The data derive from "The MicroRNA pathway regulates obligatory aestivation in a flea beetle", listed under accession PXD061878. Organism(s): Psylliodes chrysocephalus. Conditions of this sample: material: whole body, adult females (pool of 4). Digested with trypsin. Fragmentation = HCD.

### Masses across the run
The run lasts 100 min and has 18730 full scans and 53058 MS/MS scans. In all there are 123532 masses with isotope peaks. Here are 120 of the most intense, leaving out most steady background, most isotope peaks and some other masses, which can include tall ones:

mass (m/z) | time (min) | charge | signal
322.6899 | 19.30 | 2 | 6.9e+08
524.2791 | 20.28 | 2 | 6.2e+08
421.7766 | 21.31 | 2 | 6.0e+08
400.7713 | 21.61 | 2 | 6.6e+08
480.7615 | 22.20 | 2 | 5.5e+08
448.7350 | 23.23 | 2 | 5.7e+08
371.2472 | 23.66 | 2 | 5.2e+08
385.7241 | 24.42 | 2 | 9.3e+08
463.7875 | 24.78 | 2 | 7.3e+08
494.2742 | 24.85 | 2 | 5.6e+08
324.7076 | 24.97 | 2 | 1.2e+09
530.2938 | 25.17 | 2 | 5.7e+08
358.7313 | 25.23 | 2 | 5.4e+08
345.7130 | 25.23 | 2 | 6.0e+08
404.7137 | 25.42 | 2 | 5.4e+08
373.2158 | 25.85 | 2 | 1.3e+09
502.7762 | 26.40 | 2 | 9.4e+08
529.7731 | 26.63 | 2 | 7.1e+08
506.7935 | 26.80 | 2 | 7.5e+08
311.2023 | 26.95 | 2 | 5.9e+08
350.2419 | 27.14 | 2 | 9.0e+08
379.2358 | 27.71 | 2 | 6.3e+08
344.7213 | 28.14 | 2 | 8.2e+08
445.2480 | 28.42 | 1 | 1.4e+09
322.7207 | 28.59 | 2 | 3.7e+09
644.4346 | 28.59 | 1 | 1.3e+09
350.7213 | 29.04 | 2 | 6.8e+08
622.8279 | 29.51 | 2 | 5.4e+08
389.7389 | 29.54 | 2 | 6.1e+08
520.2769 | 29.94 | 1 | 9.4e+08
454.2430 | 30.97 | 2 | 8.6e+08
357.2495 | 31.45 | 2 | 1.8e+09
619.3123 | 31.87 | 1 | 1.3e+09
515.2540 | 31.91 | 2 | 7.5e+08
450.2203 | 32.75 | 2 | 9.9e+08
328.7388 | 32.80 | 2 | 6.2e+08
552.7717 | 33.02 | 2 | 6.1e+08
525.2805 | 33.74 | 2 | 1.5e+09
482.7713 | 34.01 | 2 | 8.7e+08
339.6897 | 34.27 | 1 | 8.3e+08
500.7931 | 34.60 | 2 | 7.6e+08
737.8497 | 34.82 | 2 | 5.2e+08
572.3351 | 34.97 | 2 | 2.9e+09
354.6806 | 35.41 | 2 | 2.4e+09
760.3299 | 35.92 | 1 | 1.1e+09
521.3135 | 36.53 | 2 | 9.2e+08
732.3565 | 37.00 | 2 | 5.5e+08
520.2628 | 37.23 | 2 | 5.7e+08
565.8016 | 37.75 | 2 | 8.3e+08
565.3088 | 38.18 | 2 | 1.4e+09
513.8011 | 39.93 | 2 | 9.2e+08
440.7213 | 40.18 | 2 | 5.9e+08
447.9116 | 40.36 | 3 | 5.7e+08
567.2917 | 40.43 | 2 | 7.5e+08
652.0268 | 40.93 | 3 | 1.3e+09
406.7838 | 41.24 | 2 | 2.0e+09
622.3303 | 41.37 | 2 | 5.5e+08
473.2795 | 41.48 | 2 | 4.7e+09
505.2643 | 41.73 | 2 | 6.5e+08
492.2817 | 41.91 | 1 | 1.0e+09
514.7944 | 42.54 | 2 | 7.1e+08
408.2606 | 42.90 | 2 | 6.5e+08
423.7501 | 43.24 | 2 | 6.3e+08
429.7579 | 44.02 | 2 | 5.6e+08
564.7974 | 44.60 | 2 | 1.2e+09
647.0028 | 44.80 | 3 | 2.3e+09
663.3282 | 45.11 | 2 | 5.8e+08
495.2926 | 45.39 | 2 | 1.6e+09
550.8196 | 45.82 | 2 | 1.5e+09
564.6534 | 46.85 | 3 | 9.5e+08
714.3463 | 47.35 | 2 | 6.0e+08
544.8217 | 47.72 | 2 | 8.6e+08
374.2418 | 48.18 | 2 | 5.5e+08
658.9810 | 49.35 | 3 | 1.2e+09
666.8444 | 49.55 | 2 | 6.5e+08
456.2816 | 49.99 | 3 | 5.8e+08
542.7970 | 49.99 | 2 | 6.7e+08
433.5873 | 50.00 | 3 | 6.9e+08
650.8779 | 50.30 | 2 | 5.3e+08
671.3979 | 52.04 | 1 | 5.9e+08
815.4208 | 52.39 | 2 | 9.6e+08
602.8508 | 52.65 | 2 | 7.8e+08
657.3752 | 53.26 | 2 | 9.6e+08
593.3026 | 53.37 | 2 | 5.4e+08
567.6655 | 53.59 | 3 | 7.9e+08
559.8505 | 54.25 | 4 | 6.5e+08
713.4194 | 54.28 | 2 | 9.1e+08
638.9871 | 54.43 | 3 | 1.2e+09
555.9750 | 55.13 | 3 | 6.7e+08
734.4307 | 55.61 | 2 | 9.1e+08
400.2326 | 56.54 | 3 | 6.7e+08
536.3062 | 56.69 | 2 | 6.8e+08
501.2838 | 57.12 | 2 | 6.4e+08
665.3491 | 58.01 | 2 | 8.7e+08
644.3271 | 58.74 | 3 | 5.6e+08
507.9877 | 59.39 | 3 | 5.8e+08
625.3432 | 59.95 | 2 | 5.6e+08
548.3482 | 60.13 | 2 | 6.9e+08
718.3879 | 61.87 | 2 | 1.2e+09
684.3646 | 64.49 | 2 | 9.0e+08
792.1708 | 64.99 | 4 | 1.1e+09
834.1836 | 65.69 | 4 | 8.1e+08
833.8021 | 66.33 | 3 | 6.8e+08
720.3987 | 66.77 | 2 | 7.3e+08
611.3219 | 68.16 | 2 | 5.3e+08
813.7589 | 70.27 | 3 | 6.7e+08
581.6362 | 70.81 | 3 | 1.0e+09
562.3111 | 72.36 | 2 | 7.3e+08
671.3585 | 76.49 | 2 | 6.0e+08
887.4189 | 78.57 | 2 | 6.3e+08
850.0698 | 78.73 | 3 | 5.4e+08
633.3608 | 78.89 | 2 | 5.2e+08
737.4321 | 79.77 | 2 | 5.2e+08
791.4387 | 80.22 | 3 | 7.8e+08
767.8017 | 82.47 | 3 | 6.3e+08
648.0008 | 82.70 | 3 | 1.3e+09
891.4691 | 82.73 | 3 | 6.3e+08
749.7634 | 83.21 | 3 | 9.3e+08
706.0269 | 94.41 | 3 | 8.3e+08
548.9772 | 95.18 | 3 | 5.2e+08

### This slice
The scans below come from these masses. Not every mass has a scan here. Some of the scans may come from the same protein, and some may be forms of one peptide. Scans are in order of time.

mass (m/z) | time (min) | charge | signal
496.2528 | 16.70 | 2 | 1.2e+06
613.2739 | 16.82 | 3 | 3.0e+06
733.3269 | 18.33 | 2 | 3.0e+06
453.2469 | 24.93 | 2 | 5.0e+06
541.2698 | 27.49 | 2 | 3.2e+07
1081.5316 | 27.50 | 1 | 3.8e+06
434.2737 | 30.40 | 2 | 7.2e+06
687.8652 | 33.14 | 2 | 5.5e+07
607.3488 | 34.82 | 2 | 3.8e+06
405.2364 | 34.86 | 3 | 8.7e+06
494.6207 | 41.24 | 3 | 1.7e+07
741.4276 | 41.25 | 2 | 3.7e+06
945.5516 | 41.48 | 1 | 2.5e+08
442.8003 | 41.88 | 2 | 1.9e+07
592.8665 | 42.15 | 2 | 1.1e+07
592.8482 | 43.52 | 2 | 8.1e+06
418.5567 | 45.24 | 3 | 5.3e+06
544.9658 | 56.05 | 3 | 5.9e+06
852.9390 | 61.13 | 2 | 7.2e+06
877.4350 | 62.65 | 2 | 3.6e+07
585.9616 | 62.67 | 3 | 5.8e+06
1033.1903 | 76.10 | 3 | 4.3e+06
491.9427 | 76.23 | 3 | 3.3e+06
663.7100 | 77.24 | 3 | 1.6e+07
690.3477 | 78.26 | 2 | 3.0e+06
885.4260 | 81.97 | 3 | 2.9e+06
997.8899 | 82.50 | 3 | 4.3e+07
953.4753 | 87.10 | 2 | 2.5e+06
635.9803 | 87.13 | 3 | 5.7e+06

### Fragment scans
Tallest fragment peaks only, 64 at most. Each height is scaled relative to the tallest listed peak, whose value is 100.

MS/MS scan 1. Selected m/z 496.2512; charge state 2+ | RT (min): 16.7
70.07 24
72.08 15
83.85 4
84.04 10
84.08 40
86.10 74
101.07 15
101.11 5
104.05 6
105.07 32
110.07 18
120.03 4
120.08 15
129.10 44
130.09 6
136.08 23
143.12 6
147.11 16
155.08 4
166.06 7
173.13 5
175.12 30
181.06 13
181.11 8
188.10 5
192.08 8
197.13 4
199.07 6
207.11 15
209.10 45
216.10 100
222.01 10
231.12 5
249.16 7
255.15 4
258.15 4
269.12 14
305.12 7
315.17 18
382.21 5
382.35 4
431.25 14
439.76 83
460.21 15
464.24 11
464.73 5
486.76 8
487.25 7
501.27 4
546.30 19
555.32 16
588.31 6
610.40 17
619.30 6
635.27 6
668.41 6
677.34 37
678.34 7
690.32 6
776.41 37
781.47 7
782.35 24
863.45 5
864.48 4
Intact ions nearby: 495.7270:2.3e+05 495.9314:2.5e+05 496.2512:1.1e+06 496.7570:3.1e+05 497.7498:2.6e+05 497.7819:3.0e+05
Top candidate: SQVMNTVGR
ID confidence: uncertain
Could also be: none in contention
Peaks accounted for:
- 72.08: imm. V
- 84.04: imm. Q-NH3
- 101.07: imm. Q
- 104.05: imm. M
- 175.12: y1
- 188.10: a2
- 199.07: b2-NH3
- 216.10: b2
- 258.15: internal-TVG
- 315.17: b3
- 487.25: precursor-H2O^2
- 546.30: y5
- 677.34: y6
- 776.41: y7

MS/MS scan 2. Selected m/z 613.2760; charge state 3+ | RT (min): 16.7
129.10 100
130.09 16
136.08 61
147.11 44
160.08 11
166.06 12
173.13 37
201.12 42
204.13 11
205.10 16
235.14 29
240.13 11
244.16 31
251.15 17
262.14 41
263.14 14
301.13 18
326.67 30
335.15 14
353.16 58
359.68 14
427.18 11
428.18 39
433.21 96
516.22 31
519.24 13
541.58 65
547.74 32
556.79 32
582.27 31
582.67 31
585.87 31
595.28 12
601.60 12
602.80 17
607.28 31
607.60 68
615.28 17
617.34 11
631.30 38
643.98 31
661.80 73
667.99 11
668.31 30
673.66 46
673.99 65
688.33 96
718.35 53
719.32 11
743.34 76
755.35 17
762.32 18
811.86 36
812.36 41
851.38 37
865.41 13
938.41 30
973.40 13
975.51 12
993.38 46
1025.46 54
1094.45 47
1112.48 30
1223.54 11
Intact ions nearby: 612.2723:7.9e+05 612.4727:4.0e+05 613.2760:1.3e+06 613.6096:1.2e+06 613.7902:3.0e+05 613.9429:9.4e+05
Top candidate: TNHYVEGGDFGNREDK
ID confidence: secure
Could also be: none in contention
Peaks accounted for:
- 129.10: y1-H2O
- 130.09: y1-NH3
- 136.08: imm. Y
- 147.11: y1
- 262.14: y2
- 335.15: b3-H2O
- 353.16: b3
- 359.68: y6^2
- 433.21: y7^2
- 516.22: b4
- 519.24: y9^2
- 547.74: y10^2
- 607.28: precursor-H2O^3
- 607.60: precursor-NH3^3
- 615.28: b5
- 661.80: y12^2
- 718.35: y6
- 743.34: y13^2
- 811.86: y14^2
- 812.36: y14^2 13C
- 865.41: y7
- 973.40: b9
- 1223.54: y11
Probably co-isolated: LSSSYGPNTDGK [z=2] - b2 201.12, y2 204.13, y7 688.33, y9 938.41, y10 1025.46, y11 1112.48

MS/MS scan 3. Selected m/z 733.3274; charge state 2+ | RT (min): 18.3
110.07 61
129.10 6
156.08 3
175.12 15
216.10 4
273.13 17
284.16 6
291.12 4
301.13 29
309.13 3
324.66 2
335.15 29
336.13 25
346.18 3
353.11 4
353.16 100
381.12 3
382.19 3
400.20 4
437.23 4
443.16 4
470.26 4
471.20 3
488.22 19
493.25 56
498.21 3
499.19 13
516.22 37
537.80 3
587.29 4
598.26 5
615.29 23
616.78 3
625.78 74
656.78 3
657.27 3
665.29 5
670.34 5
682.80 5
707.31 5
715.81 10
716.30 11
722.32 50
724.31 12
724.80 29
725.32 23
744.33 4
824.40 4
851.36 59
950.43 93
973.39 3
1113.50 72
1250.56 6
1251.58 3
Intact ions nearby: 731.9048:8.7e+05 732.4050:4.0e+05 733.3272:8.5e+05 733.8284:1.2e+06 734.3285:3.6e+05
Against scan 2, this peptide measures about 372.17 Da lighter. Recurring here: scan 2's b3, b4, b5 and b9. Shifted by that mass, divided by the ion's charge: scan 2's y6 to 346.18 (y3 here), y7 to 493.25 (y4 here), y11 to 851.36 (y8 here), y14^2 to 625.78 (y11^2 here).
Top candidate: TNHYVEGGDFGNR
ID confidence: secure
Could also be: none in contention
Peaks accounted for:
- 110.07: imm. H
- 175.12: y1
- 216.10: b2
- 273.13: internal-HY-CO
- 301.13: internal-HY
- 335.15: b3-H2O
- 336.13: b3-NH3
- 346.18: y3
- 353.16: b3
- 400.20: internal-HYV
- 488.22: a4
- 493.25: y4
- 498.21: b4-H2O
- 499.19: b4-NH3
- 516.22: b4
- 598.26: b5-NH3
- 615.29: b5
- 616.78: y11-H2O^2
- 625.78: y11^2
- 665.29: y6
- 682.80: y12^2
- 722.32: y7
- 724.31: precursor-H2O^2
- 744.33: b6
- 851.36: y8
- 950.43: y9
- 973.39: b9
- 1113.50: y10
- 1250.56: y11

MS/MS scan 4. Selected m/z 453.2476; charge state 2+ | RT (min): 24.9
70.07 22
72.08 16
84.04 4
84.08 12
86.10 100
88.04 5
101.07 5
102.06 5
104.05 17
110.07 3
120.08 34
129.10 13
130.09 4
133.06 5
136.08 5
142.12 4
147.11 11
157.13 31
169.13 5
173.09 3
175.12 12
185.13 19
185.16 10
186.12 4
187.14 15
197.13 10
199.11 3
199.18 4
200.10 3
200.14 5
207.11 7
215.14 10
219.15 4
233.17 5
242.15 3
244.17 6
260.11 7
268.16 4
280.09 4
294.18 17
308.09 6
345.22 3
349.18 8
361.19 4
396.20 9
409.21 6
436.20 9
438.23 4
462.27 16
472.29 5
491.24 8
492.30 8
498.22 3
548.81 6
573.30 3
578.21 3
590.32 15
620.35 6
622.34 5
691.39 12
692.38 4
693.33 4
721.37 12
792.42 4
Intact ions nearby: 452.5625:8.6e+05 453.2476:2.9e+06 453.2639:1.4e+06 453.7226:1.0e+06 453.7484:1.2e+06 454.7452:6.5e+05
Top candidate: ALMQLSSR
ID confidence: secure
Could also be: none in contention
Peaks accounted for:
- 84.04: imm. Q-NH3
- 86.10: imm. L/I
- 101.07: imm. Q
- 104.05: imm. M
- 157.13: a2
- 175.12: y1
- 185.13: b2
- 349.18: y3
- 361.19: y6^2
- 462.27: y4
- 573.30: y5-NH3
- 590.32: y5
- 721.37: y6

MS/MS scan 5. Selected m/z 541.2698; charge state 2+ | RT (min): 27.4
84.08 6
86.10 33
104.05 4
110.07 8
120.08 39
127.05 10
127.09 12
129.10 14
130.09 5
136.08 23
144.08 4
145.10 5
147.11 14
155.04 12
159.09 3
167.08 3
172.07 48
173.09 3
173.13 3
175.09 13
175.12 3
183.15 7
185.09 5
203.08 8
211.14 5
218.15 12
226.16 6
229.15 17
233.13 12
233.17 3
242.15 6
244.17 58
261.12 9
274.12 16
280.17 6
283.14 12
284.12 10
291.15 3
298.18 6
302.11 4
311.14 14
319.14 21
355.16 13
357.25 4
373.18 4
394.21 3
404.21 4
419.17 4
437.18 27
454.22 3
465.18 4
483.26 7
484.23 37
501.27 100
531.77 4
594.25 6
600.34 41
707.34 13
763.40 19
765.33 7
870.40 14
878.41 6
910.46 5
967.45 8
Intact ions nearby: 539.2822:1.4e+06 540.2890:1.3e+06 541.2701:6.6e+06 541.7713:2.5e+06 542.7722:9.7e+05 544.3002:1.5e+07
Top candidate: GNFYVPGEAK
ID confidence: secure
Could also be: none in contention
Peaks accounted for:
- 84.08: imm. K-NH3
- 120.08: imm. F
- 129.10: y1-H2O
- 130.09: y1-NH3
- 136.08: imm. Y
- 144.08: a2
- 147.11: y1
- 155.04: b2-NH3
- 172.07: b2
- 218.15: y2
- 283.14: internal-FY-CO
- 284.12: internal-PGE
- 291.15: a3
- 302.11: b3-NH3
- 311.14: internal-FY
- 319.14: b3
- 355.16: internal-PGEA
- 404.21: y4
- 465.18: b4-NH3
- 483.26: y5-H2O
- 501.27: y5
- 600.34: y6
- 763.40: y7
- 910.46: y8

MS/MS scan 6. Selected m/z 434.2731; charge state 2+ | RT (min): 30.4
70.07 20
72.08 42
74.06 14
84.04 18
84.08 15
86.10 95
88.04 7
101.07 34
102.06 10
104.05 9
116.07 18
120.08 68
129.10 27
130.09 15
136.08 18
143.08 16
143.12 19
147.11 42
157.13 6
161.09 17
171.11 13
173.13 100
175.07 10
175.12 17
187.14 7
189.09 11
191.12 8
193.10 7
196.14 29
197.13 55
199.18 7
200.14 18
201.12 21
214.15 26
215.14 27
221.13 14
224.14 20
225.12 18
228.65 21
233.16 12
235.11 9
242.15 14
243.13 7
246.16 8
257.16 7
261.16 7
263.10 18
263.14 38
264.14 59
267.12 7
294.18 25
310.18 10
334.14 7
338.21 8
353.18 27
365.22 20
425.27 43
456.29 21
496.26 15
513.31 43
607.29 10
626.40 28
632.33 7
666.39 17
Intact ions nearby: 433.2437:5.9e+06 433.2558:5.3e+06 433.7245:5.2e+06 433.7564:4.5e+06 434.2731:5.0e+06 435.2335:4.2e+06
Top candidate: QLLGPIAR
ID confidence: secure
Could also be: none in contention
Peaks accounted for:
- 70.07: imm. P
- 84.04: imm. Q-NH3
- 86.10: imm. L/I
- 101.07: a1
- 175.12: y1
- 214.15: a2
- 224.14: b2-H2O
- 225.12: b2-NH3
- 228.65: y4^2
- 242.15: b2
- 246.16: y2
- 257.16: y5^2
- 338.21: b3-NH3
- 425.27: precursor-H2O^2
- 456.29: y4
- 513.31: y5
- 626.40: y6

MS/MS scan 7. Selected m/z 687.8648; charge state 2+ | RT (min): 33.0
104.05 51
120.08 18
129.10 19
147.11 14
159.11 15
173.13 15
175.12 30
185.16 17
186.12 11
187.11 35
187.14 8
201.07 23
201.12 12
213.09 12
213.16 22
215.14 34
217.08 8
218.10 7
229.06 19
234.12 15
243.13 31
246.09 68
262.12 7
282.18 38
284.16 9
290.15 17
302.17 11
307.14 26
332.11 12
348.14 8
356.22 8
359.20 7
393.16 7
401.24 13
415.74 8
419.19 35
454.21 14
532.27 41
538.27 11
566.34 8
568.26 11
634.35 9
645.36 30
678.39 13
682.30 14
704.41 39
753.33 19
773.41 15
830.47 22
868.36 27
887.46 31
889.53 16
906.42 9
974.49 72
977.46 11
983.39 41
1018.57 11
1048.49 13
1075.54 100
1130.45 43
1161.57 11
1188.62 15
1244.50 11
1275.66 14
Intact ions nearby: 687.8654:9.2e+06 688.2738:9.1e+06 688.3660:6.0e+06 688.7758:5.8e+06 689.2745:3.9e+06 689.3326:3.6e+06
Top candidate: VSITSNQIIEDR
ID confidence: secure
Could also be: none in contention
Peaks accounted for:
- 159.11: a2
- 175.12: y1
- 187.11: b2
- 282.18: b3-H2O
- 284.16: internal-SIT-H2O
- 290.15: y2
- 302.17: internal-SIT
- 356.22: internal-IIE
- 401.24: b4
- 419.19: y3
- 532.27: y4
- 538.27: y9^2
- 645.36: y5
- 773.41: y6
- 887.46: y7
- 974.49: y8
- 1075.54: y9
- 1188.62: y10
- 1275.66: y11
Probably co-isolated: MNFDDANNFC[Carbamidomethyl]K [z=2] - y1 147.11, b2 246.09, y2 307.14, b3 393.16, y3 454.21, y4 568.26, y5 682.30, y6 753.33, y7 868.36, y8 983.39, y9 1130.45, y10 1244.50

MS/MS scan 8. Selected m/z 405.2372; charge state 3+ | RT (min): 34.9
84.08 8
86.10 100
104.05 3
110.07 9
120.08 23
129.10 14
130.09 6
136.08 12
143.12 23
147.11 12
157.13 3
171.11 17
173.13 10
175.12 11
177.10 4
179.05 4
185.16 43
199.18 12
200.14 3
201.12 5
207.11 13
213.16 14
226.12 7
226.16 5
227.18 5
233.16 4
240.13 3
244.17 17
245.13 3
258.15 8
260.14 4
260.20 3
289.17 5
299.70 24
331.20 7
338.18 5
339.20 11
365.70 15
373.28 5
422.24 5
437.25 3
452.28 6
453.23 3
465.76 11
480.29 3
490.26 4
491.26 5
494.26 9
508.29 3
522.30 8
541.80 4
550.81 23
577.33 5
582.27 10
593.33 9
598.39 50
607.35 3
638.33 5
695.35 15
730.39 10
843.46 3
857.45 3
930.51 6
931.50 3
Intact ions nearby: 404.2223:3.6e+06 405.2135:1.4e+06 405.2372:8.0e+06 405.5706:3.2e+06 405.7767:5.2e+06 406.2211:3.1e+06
Top candidate: LGLSLHVYSPK
ID confidence: secure
Could also be: none in contention
Peaks accounted for:
- 84.08: imm. K-NH3
- 86.10: imm. L/I
- 110.07: imm. H
- 129.10: y1-H2O
- 130.09: y1-NH3
- 136.08: imm. Y
- 143.12: a2
- 147.11: y1
- 171.11: b2
- 173.13: internal-LS-CO
- 201.12: internal-LS
- 226.16: y2-H2O
- 240.13: internal-GLS-H2O
- 244.17: y2
- 258.15: internal-GLS
- 331.20: y3
- 338.18: internal-SLH
- 365.70: y6^2
- 422.24: y7^2
- 437.25: internal-SLHV
- 465.76: y8^2
- 494.26: y4
- 522.30: y9^2
- 541.80: y10-H2O^2
- 550.81: y10^2
- 593.33: y5
- 607.35: precursor^2
- 730.39: y6
- 930.51: y8

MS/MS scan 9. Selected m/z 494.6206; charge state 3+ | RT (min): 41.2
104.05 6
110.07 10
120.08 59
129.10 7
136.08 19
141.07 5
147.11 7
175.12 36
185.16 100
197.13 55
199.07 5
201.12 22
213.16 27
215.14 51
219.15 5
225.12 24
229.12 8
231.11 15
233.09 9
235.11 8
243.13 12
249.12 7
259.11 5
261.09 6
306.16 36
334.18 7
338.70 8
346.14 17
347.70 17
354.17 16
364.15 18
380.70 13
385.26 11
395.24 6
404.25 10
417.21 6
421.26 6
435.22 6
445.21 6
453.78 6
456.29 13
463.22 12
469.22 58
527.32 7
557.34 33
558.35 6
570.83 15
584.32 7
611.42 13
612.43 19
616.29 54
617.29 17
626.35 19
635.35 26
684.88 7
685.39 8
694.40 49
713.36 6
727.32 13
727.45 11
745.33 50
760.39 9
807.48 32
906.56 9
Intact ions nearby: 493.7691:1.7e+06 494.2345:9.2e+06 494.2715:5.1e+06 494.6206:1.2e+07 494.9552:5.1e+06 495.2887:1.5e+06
Top candidate: LVESFVIHTAPIR
ID confidence: secure
Could also be: none in contention
Peaks accounted for:
- 110.07: imm. H
- 120.08: imm. F
- 175.12: y1
- 185.16: a2
- 201.12: internal-VE-CO
- 213.16: b2
- 229.12: internal-VE
- 235.11: internal-SF
- 334.18: internal-SFV
- 338.70: y6-H2O^2
- 346.14: internal-ESF-H2O
- 347.70: y6^2
- 364.15: internal-ESF
- 385.26: y3
- 395.24: y7-H2O^2
- 404.25: y7^2
- 453.78: y8^2
- 456.29: y4
- 463.22: internal-VESF
- 527.32: y9^2
- 557.34: y5
- 570.83: y10^2
- 626.35: y11-H2O^2
- 635.35: y11^2
- 684.88: y12^2
- 685.39: y12^2 13C
- 694.40: y6
- 807.48: y7
- 906.56: y8

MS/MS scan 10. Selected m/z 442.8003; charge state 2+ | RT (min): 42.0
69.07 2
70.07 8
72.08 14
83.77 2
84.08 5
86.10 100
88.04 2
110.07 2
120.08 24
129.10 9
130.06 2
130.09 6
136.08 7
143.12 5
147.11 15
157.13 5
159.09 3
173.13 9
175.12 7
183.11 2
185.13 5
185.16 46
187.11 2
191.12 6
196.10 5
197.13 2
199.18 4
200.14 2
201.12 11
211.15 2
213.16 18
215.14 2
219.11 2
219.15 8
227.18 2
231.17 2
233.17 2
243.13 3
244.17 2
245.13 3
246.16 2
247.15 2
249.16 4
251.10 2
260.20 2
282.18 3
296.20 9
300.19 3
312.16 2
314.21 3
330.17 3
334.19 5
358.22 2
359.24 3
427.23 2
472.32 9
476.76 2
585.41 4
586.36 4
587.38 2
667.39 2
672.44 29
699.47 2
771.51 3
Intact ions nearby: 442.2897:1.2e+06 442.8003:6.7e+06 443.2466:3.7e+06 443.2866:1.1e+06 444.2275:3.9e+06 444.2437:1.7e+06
Top candidate: IVSILIAR
ID confidence: secure
Could also be: none in contention
Peaks accounted for:
- 72.08: imm. V
- 86.10: imm. L/I
- 157.13: internal-IA-CO
- 173.13: internal-SI-CO
- 175.12: y1
- 183.11: internal-SI-H2O
- 185.13: internal-IA
- 185.16: a2
- 187.11: internal-VS
- 199.18: internal-IL-CO
- 201.12: internal-SI
- 213.16: b2
- 227.18: internal-IL
- 246.16: y2
- 282.18: b3-H2O
- 296.20: internal-SIL-H2O
- 300.19: b3
- 314.21: internal-SIL
- 359.24: y3
- 472.32: y4
- 585.41: y5
- 672.44: y6
- 771.51: y7

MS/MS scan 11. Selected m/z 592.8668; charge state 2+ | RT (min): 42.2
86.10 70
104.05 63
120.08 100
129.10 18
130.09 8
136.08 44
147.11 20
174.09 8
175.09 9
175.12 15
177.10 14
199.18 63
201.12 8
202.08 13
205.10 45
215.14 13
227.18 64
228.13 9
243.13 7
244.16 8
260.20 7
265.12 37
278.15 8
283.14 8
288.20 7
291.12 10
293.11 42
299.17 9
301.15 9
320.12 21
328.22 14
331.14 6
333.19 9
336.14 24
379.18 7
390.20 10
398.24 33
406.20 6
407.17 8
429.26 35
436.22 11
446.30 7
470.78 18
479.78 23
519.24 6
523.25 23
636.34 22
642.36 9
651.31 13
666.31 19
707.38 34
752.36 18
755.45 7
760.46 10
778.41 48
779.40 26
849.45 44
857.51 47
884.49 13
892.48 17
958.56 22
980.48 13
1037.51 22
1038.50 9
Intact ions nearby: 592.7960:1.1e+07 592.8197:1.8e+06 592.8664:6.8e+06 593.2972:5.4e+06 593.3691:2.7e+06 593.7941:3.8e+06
Top candidate: LLTPSQVSVLK
ID confidence: secure
Could also be: none in contention
Peaks accounted for:
- 86.10: imm. L/I
- 129.10: y1-H2O
- 130.09: y1-NH3
- 147.11: y1
- 199.18: a2
- 227.18: b2
- 260.20: y2
- 328.22: b3
- 429.26: y8^2
- 446.30: y4
- 470.78: y9-H2O^2
- 479.78: y9^2
- 760.46: y7
- 857.51: y8
- 958.56: y9
Probably co-isolated: FGMAAALSGTMK [z=2] - b2 205.10, y2 278.15, b3 336.14, b4 407.17, y4 436.22, y5 523.25, y6 636.34, y7 707.38, y8 778.41, y9 849.45, y11 1037.51

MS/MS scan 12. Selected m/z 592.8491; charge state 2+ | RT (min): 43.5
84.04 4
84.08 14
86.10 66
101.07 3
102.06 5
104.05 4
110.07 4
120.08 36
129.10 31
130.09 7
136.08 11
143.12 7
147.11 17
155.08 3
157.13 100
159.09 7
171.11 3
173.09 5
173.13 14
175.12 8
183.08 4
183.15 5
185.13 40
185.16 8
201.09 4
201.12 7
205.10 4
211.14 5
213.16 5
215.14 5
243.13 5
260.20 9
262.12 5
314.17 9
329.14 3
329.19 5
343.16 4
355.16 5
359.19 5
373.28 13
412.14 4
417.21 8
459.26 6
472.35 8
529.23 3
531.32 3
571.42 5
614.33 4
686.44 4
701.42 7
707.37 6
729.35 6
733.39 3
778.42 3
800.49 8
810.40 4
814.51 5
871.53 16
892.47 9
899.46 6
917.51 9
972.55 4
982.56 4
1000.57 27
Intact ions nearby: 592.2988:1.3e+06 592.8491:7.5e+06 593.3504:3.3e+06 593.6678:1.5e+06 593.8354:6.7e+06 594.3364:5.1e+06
Top candidate: AIEANDVVLLK
ID confidence: secure
Could also be: none in contention
Peaks accounted for:
- 84.04: imm. E-H2O
- 84.08: imm. K-NH3
- 86.10: imm. L/I
- 102.06: imm. E
- 129.10: y1-H2O
- 130.09: y1-NH3
- 147.11: y1
- 157.13: a2
- 173.09: internal-EA-CO
- 183.08: internal-EA-H2O
- 185.13: b2
- 185.16: internal-VL-CO
- 201.09: internal-EA
- 213.16: internal-VL
- 215.14: internal-IE-CO
- 243.13: internal-IE
- 260.20: y2
- 314.17: b3
- 329.14: internal-NDV
- 373.28: y3
- 472.35: y4
- 571.42: y5
- 686.44: y6
- 800.49: y7
- 871.53: y8
- 982.56: y9-H2O
- 1000.57: y9

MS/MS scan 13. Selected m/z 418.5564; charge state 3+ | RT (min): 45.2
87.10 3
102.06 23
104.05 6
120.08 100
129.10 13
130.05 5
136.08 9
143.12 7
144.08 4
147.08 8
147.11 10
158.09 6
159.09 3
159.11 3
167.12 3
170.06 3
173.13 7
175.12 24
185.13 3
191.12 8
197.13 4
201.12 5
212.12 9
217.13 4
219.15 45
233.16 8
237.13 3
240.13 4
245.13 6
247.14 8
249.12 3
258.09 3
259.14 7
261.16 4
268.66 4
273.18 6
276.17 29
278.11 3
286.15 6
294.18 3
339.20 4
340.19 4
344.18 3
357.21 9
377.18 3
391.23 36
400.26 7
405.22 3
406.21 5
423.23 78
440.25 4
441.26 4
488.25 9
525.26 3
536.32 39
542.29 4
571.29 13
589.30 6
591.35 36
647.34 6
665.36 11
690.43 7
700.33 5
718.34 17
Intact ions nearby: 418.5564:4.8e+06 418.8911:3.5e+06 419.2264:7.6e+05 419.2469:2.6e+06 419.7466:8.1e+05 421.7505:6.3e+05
Top candidate: KLDMTELFTR
ID confidence: secure
Could also be: none in contention
Peaks accounted for:
- 102.06: imm. E
- 104.05: imm. M
- 120.08: imm. F
- 158.09: y1-NH3
- 175.12: y1
- 212.12: y3^2
- 233.16: internal-LF-CO
- 249.12: internal-FT
- 259.14: y2-NH3
- 261.16: internal-LF
- 268.66: y4^2
- 276.17: y2
- 286.15: b5-H2O^2
- 339.20: b3-H2O
- 340.19: b3-NH3
- 357.21: b3
- 405.22: y3-H2O
- 406.21: y3-NH3
- 423.23: y3
- 488.25: b4
- 536.32: y4
- 571.29: b5-H2O
- 589.30: b5
- 647.34: y5-H2O
- 665.36: y5
- 700.33: b6-H2O
- 718.34: b6

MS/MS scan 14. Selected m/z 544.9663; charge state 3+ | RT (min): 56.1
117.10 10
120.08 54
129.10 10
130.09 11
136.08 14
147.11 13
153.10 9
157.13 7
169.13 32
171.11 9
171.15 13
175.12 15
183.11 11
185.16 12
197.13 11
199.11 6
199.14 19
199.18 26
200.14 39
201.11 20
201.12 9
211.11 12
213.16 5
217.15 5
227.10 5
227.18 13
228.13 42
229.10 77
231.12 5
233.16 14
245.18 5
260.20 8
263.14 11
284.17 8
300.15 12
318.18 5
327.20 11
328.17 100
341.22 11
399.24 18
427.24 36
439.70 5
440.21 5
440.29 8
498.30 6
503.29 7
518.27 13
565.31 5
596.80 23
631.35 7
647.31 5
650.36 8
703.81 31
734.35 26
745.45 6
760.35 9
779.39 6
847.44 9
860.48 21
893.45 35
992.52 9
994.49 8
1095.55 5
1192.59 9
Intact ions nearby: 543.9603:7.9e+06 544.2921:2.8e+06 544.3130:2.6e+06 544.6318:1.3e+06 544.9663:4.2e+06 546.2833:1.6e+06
Top candidate: VQVLPTFLSESFHK selected as M+1
ID confidence: secure
Could also be: none in contention
Peaks accounted for:
- 120.08: imm. F
- 129.10: y1-H2O
- 130.09: y1-NH3
- 147.11: y1
- 200.14: a2
- 211.11: b2-NH3
- 228.13: b2
- 284.17: y2
- 327.20: b3
- 341.22: internal-QVL
- 440.29: b4
- 518.27: y4
- 596.80: y10^2
- 647.31: y5
- 734.35: y6
- 847.44: y7
- 994.49: y8
- 1095.55: y9
- 1192.59: y10

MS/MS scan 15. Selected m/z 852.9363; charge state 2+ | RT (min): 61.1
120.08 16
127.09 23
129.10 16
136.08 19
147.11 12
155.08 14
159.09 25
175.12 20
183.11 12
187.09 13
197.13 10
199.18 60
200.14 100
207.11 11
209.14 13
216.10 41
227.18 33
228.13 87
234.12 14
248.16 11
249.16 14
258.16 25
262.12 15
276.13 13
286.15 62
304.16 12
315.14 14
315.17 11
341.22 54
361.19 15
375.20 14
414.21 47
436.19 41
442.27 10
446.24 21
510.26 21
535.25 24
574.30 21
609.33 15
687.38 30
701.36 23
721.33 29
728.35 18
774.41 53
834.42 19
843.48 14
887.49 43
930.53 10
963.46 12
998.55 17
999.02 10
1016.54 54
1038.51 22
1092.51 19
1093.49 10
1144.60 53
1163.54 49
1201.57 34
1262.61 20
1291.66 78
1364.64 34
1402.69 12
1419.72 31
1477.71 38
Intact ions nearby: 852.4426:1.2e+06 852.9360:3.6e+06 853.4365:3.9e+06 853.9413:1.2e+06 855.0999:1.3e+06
Top candidate: VWQFQELSLQAAER
ID confidence: secure
Could also be: none in contention
Peaks accounted for:
- 120.08: imm. F
- 159.09: imm. W
- 175.12: y1
- 258.16: a2
- 286.15: b2
- 304.16: y2
- 375.20: y3
- 414.21: b3
- 442.27: internal-LSLQ
- 446.24: y4
- 574.30: y5
- 687.38: y6
- 701.36: y12-H2O^2
- 774.41: y7
- 887.49: y8
- 1016.54: y9
- 1144.60: y10
- 1291.66: y11
- 1402.69: y12-NH3
- 1419.72: y12

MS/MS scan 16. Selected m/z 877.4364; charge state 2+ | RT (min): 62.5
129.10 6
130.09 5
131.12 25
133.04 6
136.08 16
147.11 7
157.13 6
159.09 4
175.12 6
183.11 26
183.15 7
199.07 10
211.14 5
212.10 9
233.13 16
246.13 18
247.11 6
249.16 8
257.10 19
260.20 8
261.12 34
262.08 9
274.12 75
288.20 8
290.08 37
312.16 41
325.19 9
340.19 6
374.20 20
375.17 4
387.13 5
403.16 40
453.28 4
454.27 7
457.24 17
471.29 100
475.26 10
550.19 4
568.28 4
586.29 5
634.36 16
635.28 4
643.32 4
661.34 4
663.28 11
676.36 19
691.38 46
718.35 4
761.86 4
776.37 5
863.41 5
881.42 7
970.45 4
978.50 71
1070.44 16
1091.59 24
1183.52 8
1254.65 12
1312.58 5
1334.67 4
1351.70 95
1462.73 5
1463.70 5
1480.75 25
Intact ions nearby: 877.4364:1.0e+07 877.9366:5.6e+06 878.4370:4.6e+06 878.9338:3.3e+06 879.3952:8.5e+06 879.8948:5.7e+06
Top candidate: IC[Carbamidomethyl]EPYITWGYPNLK
ID confidence: secure
Could also be: none in contention
Peaks accounted for:
- 129.10: y1-H2O
- 130.09: y1-NH3
- 133.04: imm. C(cam)
- 136.08: imm. Y
- 147.11: y1
- 159.09: imm. W
- 212.10: internal-PN
- 233.13: internal-PY-CO
- 246.13: a2
- 260.20: y2
- 261.12: internal-PY
- 262.08: internal-C[Carbamidomethyl]E-CO
- 274.12: b2
- 290.08: internal-C[Carbamidomethyl]E
- 325.19: internal-PNL
- 374.20: internal-PYI
- 375.17: a3
- 387.13: internal-C[Carbamidomethyl]EP
- 403.16: b3
- 454.27: y4-NH3
- 471.29: y4
- 475.26: internal-PYIT
- 550.19: internal-C[Carbamidomethyl]EPY
- 634.36: y5
- 635.28: a5
- 661.34: internal-PYITW
- 663.28: b5
- 676.36: y11^2
- 691.38: y6
- 718.35: internal-PYITWG
- 776.37: b6
- 978.50: y8
- 1091.59: y9
- 1254.65: y10
- 1334.67: y11-NH3
- 1351.70: y11
- 1462.73: y12-H2O
- 1480.75: y12

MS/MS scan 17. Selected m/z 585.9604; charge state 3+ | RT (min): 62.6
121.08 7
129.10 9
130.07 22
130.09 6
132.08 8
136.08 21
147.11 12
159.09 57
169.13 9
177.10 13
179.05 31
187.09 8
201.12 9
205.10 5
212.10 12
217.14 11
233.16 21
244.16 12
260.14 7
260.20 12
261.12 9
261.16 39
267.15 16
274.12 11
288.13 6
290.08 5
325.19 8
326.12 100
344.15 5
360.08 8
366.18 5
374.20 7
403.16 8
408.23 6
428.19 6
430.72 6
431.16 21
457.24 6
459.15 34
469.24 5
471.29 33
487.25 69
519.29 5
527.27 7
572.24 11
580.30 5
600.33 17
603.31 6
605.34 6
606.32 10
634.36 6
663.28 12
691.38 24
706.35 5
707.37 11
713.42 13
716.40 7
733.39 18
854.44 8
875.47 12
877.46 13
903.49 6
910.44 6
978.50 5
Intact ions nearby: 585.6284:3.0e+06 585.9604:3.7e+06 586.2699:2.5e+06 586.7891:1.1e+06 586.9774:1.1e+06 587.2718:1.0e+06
Top candidate: IC[Carbamidomethyl]EPYITWGYPNLK selected as M+2
ID confidence: secure
Could also be: none in contention
Peaks accounted for:
- 129.10: y1-H2O
- 130.09: y1-NH3
- 136.08: imm. Y
- 147.11: y1
- 159.09: imm. W
- 260.20: y2
- 274.12: b2
- 325.19: internal-PNL
- 403.16: b3
- 430.72: y7-NH3^2
- 471.29: y4
- 634.36: y5
- 663.28: b5
- 691.38: y6
- 877.46: y7
- 978.50: y8

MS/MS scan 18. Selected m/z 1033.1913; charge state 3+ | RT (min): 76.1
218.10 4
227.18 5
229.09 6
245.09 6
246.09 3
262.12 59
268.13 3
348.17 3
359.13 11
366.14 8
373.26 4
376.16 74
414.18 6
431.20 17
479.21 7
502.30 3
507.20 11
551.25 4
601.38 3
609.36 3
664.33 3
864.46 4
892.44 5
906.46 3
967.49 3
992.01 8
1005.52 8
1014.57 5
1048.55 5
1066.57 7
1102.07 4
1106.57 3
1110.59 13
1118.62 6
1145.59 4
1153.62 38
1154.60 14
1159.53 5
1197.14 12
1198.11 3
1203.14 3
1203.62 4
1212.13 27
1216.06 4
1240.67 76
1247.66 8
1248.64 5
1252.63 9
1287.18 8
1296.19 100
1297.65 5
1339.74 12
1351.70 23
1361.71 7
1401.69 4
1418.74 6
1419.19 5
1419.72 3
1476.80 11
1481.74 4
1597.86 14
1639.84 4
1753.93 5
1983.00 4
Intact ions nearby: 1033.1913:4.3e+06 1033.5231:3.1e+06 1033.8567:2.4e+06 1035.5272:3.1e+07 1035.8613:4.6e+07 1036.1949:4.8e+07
Top candidate: FNNMPTSPLLTQNYHVPENWLVEVVR
ID confidence: secure
Could also be: none in contention
Peaks accounted for:
- 218.10: internal-NM-CO
- 227.18: internal-LL
- 229.09: internal-NN
- 245.09: b2-NH3
- 246.09: internal-NM
- 262.12: b2
- 348.17: a3
- 359.13: b3-NH3
- 373.26: y3
- 376.16: b3
- 479.21: a4
- 502.30: y4
- 507.20: b4
- 609.36: internal-PTSPLL
- 992.01: y16^2
- 1014.57: y8
- 1048.55: y17^2
- 1153.62: y19^2
- 1197.14: y20^2
- 1240.67: y10
- 1247.66: y21^2
- 1287.18: y22-H2O^2
- 1296.19: y22^2
- 1339.74: y11
- 1361.71: y23^2
- 1418.74: y24^2
- 1476.80: y12
- 1983.00: y16

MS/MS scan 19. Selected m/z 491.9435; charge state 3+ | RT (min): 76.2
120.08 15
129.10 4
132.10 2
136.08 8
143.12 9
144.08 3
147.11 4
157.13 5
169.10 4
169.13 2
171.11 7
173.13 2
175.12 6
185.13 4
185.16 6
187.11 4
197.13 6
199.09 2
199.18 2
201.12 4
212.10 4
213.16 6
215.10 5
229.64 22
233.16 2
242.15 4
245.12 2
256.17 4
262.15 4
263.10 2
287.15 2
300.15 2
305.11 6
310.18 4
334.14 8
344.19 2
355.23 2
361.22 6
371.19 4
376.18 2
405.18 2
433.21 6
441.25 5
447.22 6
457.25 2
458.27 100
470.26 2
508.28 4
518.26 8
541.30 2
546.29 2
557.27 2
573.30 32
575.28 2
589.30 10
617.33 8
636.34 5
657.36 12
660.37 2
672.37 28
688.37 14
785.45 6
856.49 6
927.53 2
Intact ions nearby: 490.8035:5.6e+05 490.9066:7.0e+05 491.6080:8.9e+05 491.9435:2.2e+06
Top candidate: VAFDIAAIVDPVSR selected as M+1
ID confidence: secure
Could also be: none in contention
Peaks accounted for:
- 120.08: imm. F
- 143.12: a2
- 157.13: internal-IA-CO
- 169.10: internal-VS-H2O
- 169.13: internal-PV-CO
- 171.11: b2
- 175.12: y1
- 185.13: internal-IA
- 185.16: internal-IV-CO
- 187.11: internal-VS
- 197.13: internal-PV
- 213.16: internal-IV
- 215.10: internal-VD
- 229.64: y4^2
- 245.12: y2-NH3
- 256.17: internal-IAA
- 262.15: y2
- 263.10: internal-FD
- 287.15: y5^2
- 300.15: internal-DIA
- 334.14: internal-AFD
- 344.19: y3-NH3
- 355.23: internal-AAIV
- 361.22: y3
- 371.19: internal-DIAA
- 376.18: internal-FDI
- 433.21: b4
- 441.25: y4-NH3
- 447.22: internal-AFDI
- 458.27: y4
- 546.29: b5
- 573.30: y5
- 617.33: b6
- 660.37: a7
- 672.37: y6
- 688.37: b7
- 785.45: y7
- 856.49: y8
- 927.53: y9

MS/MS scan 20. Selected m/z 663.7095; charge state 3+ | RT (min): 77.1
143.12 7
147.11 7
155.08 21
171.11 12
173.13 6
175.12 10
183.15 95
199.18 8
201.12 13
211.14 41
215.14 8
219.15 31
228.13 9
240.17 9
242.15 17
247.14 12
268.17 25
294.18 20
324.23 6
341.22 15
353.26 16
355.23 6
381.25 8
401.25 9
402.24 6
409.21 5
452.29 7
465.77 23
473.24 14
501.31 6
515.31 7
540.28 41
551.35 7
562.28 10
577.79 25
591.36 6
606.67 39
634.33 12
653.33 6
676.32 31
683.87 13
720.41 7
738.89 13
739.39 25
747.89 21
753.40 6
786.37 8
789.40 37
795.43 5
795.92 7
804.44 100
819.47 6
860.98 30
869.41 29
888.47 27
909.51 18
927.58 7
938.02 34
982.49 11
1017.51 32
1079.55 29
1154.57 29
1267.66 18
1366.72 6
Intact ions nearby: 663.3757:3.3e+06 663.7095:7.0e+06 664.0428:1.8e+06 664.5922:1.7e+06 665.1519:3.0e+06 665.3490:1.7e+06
Top candidate: LGPILQVLHEVLNC[Carbamidomethyl]NIR selected as M+1
ID confidence: secure
Could also be: none in contention
Peaks accounted for:
- 143.12: a2
- 155.08: internal-GP
- 171.11: b2
- 175.12: y1
- 183.15: internal-PI-CO
- 211.14: internal-PI
- 228.13: internal-QV
- 240.17: a3
- 242.15: internal-LQ
- 268.17: b3
- 324.23: internal-PIL
- 341.22: internal-LQV
- 353.26: a4
- 355.23: internal-ILQ
- 381.25: b4
- 402.24: y3
- 452.29: internal-PILQ
- 551.35: internal-PILQV
- 562.28: y4
- 577.79: y9^2
- 591.36: b11-H2O^2
- 606.67: y15^3
- 634.33: y10^2
- 676.32: y5
- 683.87: y11^2
- 738.89: y12-H2O^2
- 739.39: y12-NH3^2
- 747.89: y12^2
- 789.40: y6
- 795.43: y13-H2O^2
- 795.92: y13-NH3^2
- 804.44: y13^2
- 860.98: y14^2
- 888.47: y7
- 909.51: y15^2
- 938.02: y16^2
- 1017.51: y8
- 1154.57: y9
- 1267.66: y10
- 1366.72: y11

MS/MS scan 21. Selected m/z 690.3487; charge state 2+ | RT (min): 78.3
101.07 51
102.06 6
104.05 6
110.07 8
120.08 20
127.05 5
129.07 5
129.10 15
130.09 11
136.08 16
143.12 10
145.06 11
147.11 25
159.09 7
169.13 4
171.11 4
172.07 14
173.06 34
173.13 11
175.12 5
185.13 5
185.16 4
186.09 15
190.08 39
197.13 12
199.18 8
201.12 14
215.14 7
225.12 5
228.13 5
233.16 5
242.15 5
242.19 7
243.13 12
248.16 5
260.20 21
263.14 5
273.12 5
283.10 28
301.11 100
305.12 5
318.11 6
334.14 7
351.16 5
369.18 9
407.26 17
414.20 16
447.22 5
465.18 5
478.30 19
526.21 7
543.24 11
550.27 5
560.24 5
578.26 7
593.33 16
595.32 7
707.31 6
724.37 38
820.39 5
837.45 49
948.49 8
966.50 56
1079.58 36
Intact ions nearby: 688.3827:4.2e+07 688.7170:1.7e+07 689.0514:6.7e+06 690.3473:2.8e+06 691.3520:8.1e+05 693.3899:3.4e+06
Top candidate: DGQLEIMDAFLK
ID confidence: secure
Could also be: none in contention
Peaks accounted for:
- 101.07: imm. Q
- 102.06: imm. E
- 104.05: imm. M
- 120.08: imm. F
- 129.10: y1-H2O
- 130.09: y1-NH3
- 145.06: a2
- 147.11: y1
- 173.06: b2
- 186.09: internal-GQ
- 215.14: internal-LE-CO
- 225.12: internal-LE-H2O
- 242.15: internal-QL
- 242.19: y2-H2O
- 243.13: internal-LE
- 260.20: y2
- 273.12: a3
- 283.10: b3-H2O
- 301.11: b3
- 318.11: internal-MDA
- 334.14: internal-DAF
- 407.26: y3
- 414.20: b4
- 447.22: internal-DAFL
- 465.18: internal-MDAF
- 478.30: y4
- 526.21: b5-NH3
- 543.24: b5
- 593.33: y5
- 595.32: y10-H2O^2
- 724.37: y6
- 837.45: y7
- 948.49: y8-H2O
- 966.50: y8
- 1079.58: y9

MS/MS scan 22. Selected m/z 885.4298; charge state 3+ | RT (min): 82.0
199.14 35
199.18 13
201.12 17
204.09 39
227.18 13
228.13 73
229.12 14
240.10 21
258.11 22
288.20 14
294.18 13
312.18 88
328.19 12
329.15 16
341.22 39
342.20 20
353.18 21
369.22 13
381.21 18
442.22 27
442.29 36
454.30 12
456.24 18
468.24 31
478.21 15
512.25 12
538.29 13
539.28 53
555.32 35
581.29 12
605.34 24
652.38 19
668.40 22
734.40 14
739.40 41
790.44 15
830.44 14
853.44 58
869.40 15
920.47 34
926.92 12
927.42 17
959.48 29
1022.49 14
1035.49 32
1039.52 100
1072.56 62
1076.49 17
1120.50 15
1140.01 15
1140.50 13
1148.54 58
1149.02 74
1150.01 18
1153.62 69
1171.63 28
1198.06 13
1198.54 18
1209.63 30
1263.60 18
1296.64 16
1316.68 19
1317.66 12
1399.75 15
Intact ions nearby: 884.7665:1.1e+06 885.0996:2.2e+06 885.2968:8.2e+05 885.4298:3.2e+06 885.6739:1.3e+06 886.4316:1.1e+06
Top candidate: INVDLLSEEDNNSGIWNSIASSFK selected as M+2
ID confidence: uncertain
Could also be: INVDLLSEEDN[Deamidated]NSGIWNSIASSFK selected as M+1 (outside chance); INVDLLSEEDNN[Deamidated]SGIWNSIASSFK selected as M+1 (outside chance)
Fragments explained for the leading candidate:
- 228.13: b2
- 294.18: y2
- 328.19: internal-VDL
- 329.15: internal-NVD
- 342.20: internal-DLL
- 381.21: y3
- 468.24: y4
- 538.29: b5-NH3
- 539.28: y5
- 555.32: b5
- 652.38: y6
- 668.40: b6
- 739.40: y7
- 853.44: y8
- 1022.49: y9-NH3
- 1039.52: y9
- 1209.63: y11
- 1296.64: y12

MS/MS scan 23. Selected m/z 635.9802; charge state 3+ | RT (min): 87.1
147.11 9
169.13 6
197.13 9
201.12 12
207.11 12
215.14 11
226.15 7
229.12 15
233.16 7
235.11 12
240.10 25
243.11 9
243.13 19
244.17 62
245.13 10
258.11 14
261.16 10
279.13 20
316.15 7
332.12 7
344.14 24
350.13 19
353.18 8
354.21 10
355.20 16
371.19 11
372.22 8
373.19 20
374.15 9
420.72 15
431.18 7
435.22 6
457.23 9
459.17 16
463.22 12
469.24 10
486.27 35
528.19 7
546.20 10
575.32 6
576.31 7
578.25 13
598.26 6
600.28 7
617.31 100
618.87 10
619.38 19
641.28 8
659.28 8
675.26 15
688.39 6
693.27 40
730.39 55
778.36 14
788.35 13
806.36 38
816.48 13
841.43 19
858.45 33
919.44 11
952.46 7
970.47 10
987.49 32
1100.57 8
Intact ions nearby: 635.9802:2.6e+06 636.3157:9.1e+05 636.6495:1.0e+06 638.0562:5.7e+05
Top candidate: FSDLDDILEQIMNQPK
ID confidence: secure
Could also be: none in contention
Peaks accounted for:
- 147.11: y1
- 201.12: internal-DL-CO
- 207.11: a2
- 215.14: internal-LE-CO
- 226.15: y2-H2O
- 229.12: internal-DL
- 235.11: b2
- 240.10: internal-EQ-H2O
- 243.11: internal-NQ
- 243.13: internal-LE
- 244.17: y2
- 245.13: internal-IM
- 258.11: internal-EQ
- 316.15: internal-SDL
- 332.12: b3-H2O
- 344.14: internal-DLD
- 350.13: b3
- 353.18: internal-LEQ-H2O
- 354.21: y3-H2O
- 355.20: y3-NH3
- 371.19: internal-LEQ
- 372.22: y3
- 374.15: internal-MNQ
- 431.18: internal-SDLD
- 435.22: a4
- 457.23: internal-LDDI
- 459.17: internal-DLDD
- 463.22: b4
- 469.24: y4-NH3
- 486.27: y4
- 578.25: b5
- 600.28: y5-NH3
- 617.31: y5
- 675.26: b6-H2O
- 693.27: b6
- 730.39: y6
- 778.36: a7
- 788.35: b7-H2O
- 806.36: b7
- 841.43: y7-NH3
- 858.45: y7
- 919.44: b8
- 970.47: y8-NH3
- 987.49: y8
- 1100.57: y9

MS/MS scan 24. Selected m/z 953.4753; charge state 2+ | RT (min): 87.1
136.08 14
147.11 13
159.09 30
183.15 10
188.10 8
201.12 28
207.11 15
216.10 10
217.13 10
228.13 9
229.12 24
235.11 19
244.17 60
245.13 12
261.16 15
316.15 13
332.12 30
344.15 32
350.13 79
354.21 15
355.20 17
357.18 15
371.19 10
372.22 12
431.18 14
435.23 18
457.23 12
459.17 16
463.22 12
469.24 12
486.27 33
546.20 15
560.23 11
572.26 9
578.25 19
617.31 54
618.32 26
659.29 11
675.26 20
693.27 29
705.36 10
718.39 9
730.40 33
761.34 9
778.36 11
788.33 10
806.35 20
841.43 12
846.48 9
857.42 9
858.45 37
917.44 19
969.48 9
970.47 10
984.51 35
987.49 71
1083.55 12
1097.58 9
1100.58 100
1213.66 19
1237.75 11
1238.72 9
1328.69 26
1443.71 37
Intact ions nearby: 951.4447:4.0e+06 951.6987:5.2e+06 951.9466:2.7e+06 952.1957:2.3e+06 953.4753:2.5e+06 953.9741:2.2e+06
The same neutral mass as scan 23, at another charge and at about the same time. Shared peaks include scan 23's y2, y3, y4, y5, y6, y7, y8 and y9.
Top candidate: FSDLDDILEQIMNQPK
ID confidence: probable
Could also be: none in contention
Peaks accounted for:
- 147.11: y1
- 201.12: internal-DL-CO
- 207.11: a2
- 229.12: internal-DL
- 235.11: b2
- 244.17: y2
- 316.15: internal-SDL
- 332.12: b3-H2O
- 344.15: internal-DLD
- 350.13: b3
- 354.21: y3-H2O
- 355.20: y3-NH3
- 372.22: y3
- 431.18: internal-SDLD
- 435.23: a4
- 459.17: internal-DLDD
- 463.22: b4
- 469.24: y4-NH3
- 486.27: y4
- 560.23: b5-H2O
- 578.25: b5
- 617.31: y5
- 675.26: b6-H2O
- 693.27: b6
- 730.40: y6
- 778.36: a7
- 806.35: b7
- 841.43: y7-NH3
- 858.45: y7
- 969.48: y8-H2O
- 970.47: y8-NH3
- 987.49: y8
- 1083.55: y9-NH3
- 1100.58: y9
- 1213.66: y10
- 1328.69: y11
- 1443.71: y12

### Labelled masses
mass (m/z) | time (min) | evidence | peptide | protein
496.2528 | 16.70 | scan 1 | SQVMNTVGR (only a guess) | MYND-type domain-containing protein (A0A9P0CNN4), if the peptide is right
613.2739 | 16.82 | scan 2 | TNHYVEGGDFGNREDK | Large ribosomal subunit protein uL30 (A0A9P0GEJ5)
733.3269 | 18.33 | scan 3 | TNHYVEGGDFGNR | Large ribosomal subunit protein uL30 (A0A9P0GEJ5)
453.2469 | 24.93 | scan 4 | ALMQLSSR | UDP-glucose:glycoprotein glucosyltransferase (A0A9P0GAM0)
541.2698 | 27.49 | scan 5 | GNFYVPGEAK | Large ribosomal subunit protein uL30 (A0A9P0GEJ5)
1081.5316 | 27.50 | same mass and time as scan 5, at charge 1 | GNFYVPGEAK | Large ribosomal subunit protein uL30 (A0A9P0GEJ5)
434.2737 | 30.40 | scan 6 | QLLGPIAR | UDP-glucose:glycoprotein glucosyltransferase (A0A9P0GAM0)
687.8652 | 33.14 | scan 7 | VSITSNQIIEDR | Large ribosomal subunit protein uL30 (A0A9P0GEJ5)
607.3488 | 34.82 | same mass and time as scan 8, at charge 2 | LGLSLHVYSPK | UDP-glucose:glycoprotein glucosyltransferase (A0A9P0GAM0)
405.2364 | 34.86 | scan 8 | LGLSLHVYSPK | UDP-glucose:glycoprotein glucosyltransferase (A0A9P0GAM0)
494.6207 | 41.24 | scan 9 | LVESFVIHTAPIR | UDP-glucose:glycoprotein glucosyltransferase (A0A9P0GAM0)
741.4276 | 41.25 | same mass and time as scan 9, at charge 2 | LVESFVIHTAPIR | UDP-glucose:glycoprotein glucosyltransferase (A0A9P0GAM0)
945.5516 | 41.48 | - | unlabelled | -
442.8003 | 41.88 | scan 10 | IVSILIAR | UDP-glucose:glycoprotein glucosyltransferase (A0A9P0GAM0)
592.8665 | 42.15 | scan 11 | LLTPSQVSVLK | UDP-glucose:glycoprotein glucosyltransferase (A0A9P0GAM0)
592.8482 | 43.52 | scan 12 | AIEANDVVLLK | MYND-type domain-containing protein (A0A9P0CNN4)
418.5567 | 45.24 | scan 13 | KLDMTELFTR | MYND-type domain-containing protein (A0A9P0CNN4)
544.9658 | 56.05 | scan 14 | VQVLPTFLSESFHK selected as M+1 | MYND-type domain-containing protein (A0A9P0CNN4)
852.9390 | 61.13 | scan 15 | VWQFQELSLQAAER | UDP-glucose:glycoprotein glucosyltransferase (A0A9P0GAM0)
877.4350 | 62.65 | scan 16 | IC[Carbamidomethyl]EPYITWGYPNLK | Large ribosomal subunit protein uL30 (A0A9P0GEJ5)
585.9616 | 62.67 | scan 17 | IC[Carbamidomethyl]EPYITWGYPNLK selected as M+2 | Large ribosomal subunit protein uL30 (A0A9P0GEJ5)
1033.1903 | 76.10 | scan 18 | FNNMPTSPLLTQNYHVPENWLVEVVR | UDP-glucose:glycoprotein glucosyltransferase (A0A9P0GAM0)
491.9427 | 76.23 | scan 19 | VAFDIAAIVDPVSR selected as M+1 | UDP-glucose:glycoprotein glucosyltransferase (A0A9P0GAM0)
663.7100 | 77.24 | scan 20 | LGPILQVLHEVLNC[Carbamidomethyl]NIR selected as M+1 | UDP-glucose:glycoprotein glucosyltransferase (A0A9P0GAM0)
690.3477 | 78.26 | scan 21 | DGQLEIMDAFLK | MYND-type domain-containing protein (A0A9P0CNN4)
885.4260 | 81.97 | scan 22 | INVDLLSEEDNNSGIWNSIASSFK selected as M+2 (uncertain) | UDP-glucose:glycoprotein glucosyltransferase (A0A9P0GAM0)
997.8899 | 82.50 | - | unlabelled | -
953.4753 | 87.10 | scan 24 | FSDLDDILEQIMNQPK | UDP-glucose:glycoprotein glucosyltransferase (A0A9P0GAM0)
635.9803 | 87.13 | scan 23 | FSDLDDILEQIMNQPK | UDP-glucose:glycoprotein glucosyltransferase (A0A9P0GAM0)

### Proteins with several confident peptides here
- Scans 2, 3, 5, 7, 16 and 17: 5 peptides of Large ribosomal subunit protein uL30 (PSYICH_LOCUS6623, A0A9P0GEJ5). These scans cover residues 88-97, 144-157, 176-187 and 233-248 of its 257 residues.
- Scans 4, 6, 8, 9, 10, 11, 15, 18, 19, 20, 22, 23 and 24: 12 peptides of UDP-glucose:glycoprotein glucosyltransferase (PSYICH_LOCUS4125, A0A9P0GAM0). These scans cover residues 91-112, 301-314, 499-511, 653-668, 700-707, 912-919, 948-961, 966-982, 1016-1049 and 1179-1202 of its 1510 residues.
- Scans 12, 13, 14 and 21: 4 peptides of MYND-type domain-containing protein (PSYICH_LOCUS2665, A0A9P0CNN4). These scans cover residues 19-29, 153-166, 250-259 and 267-278 of its 396 residues. Scan 1 may belong here too.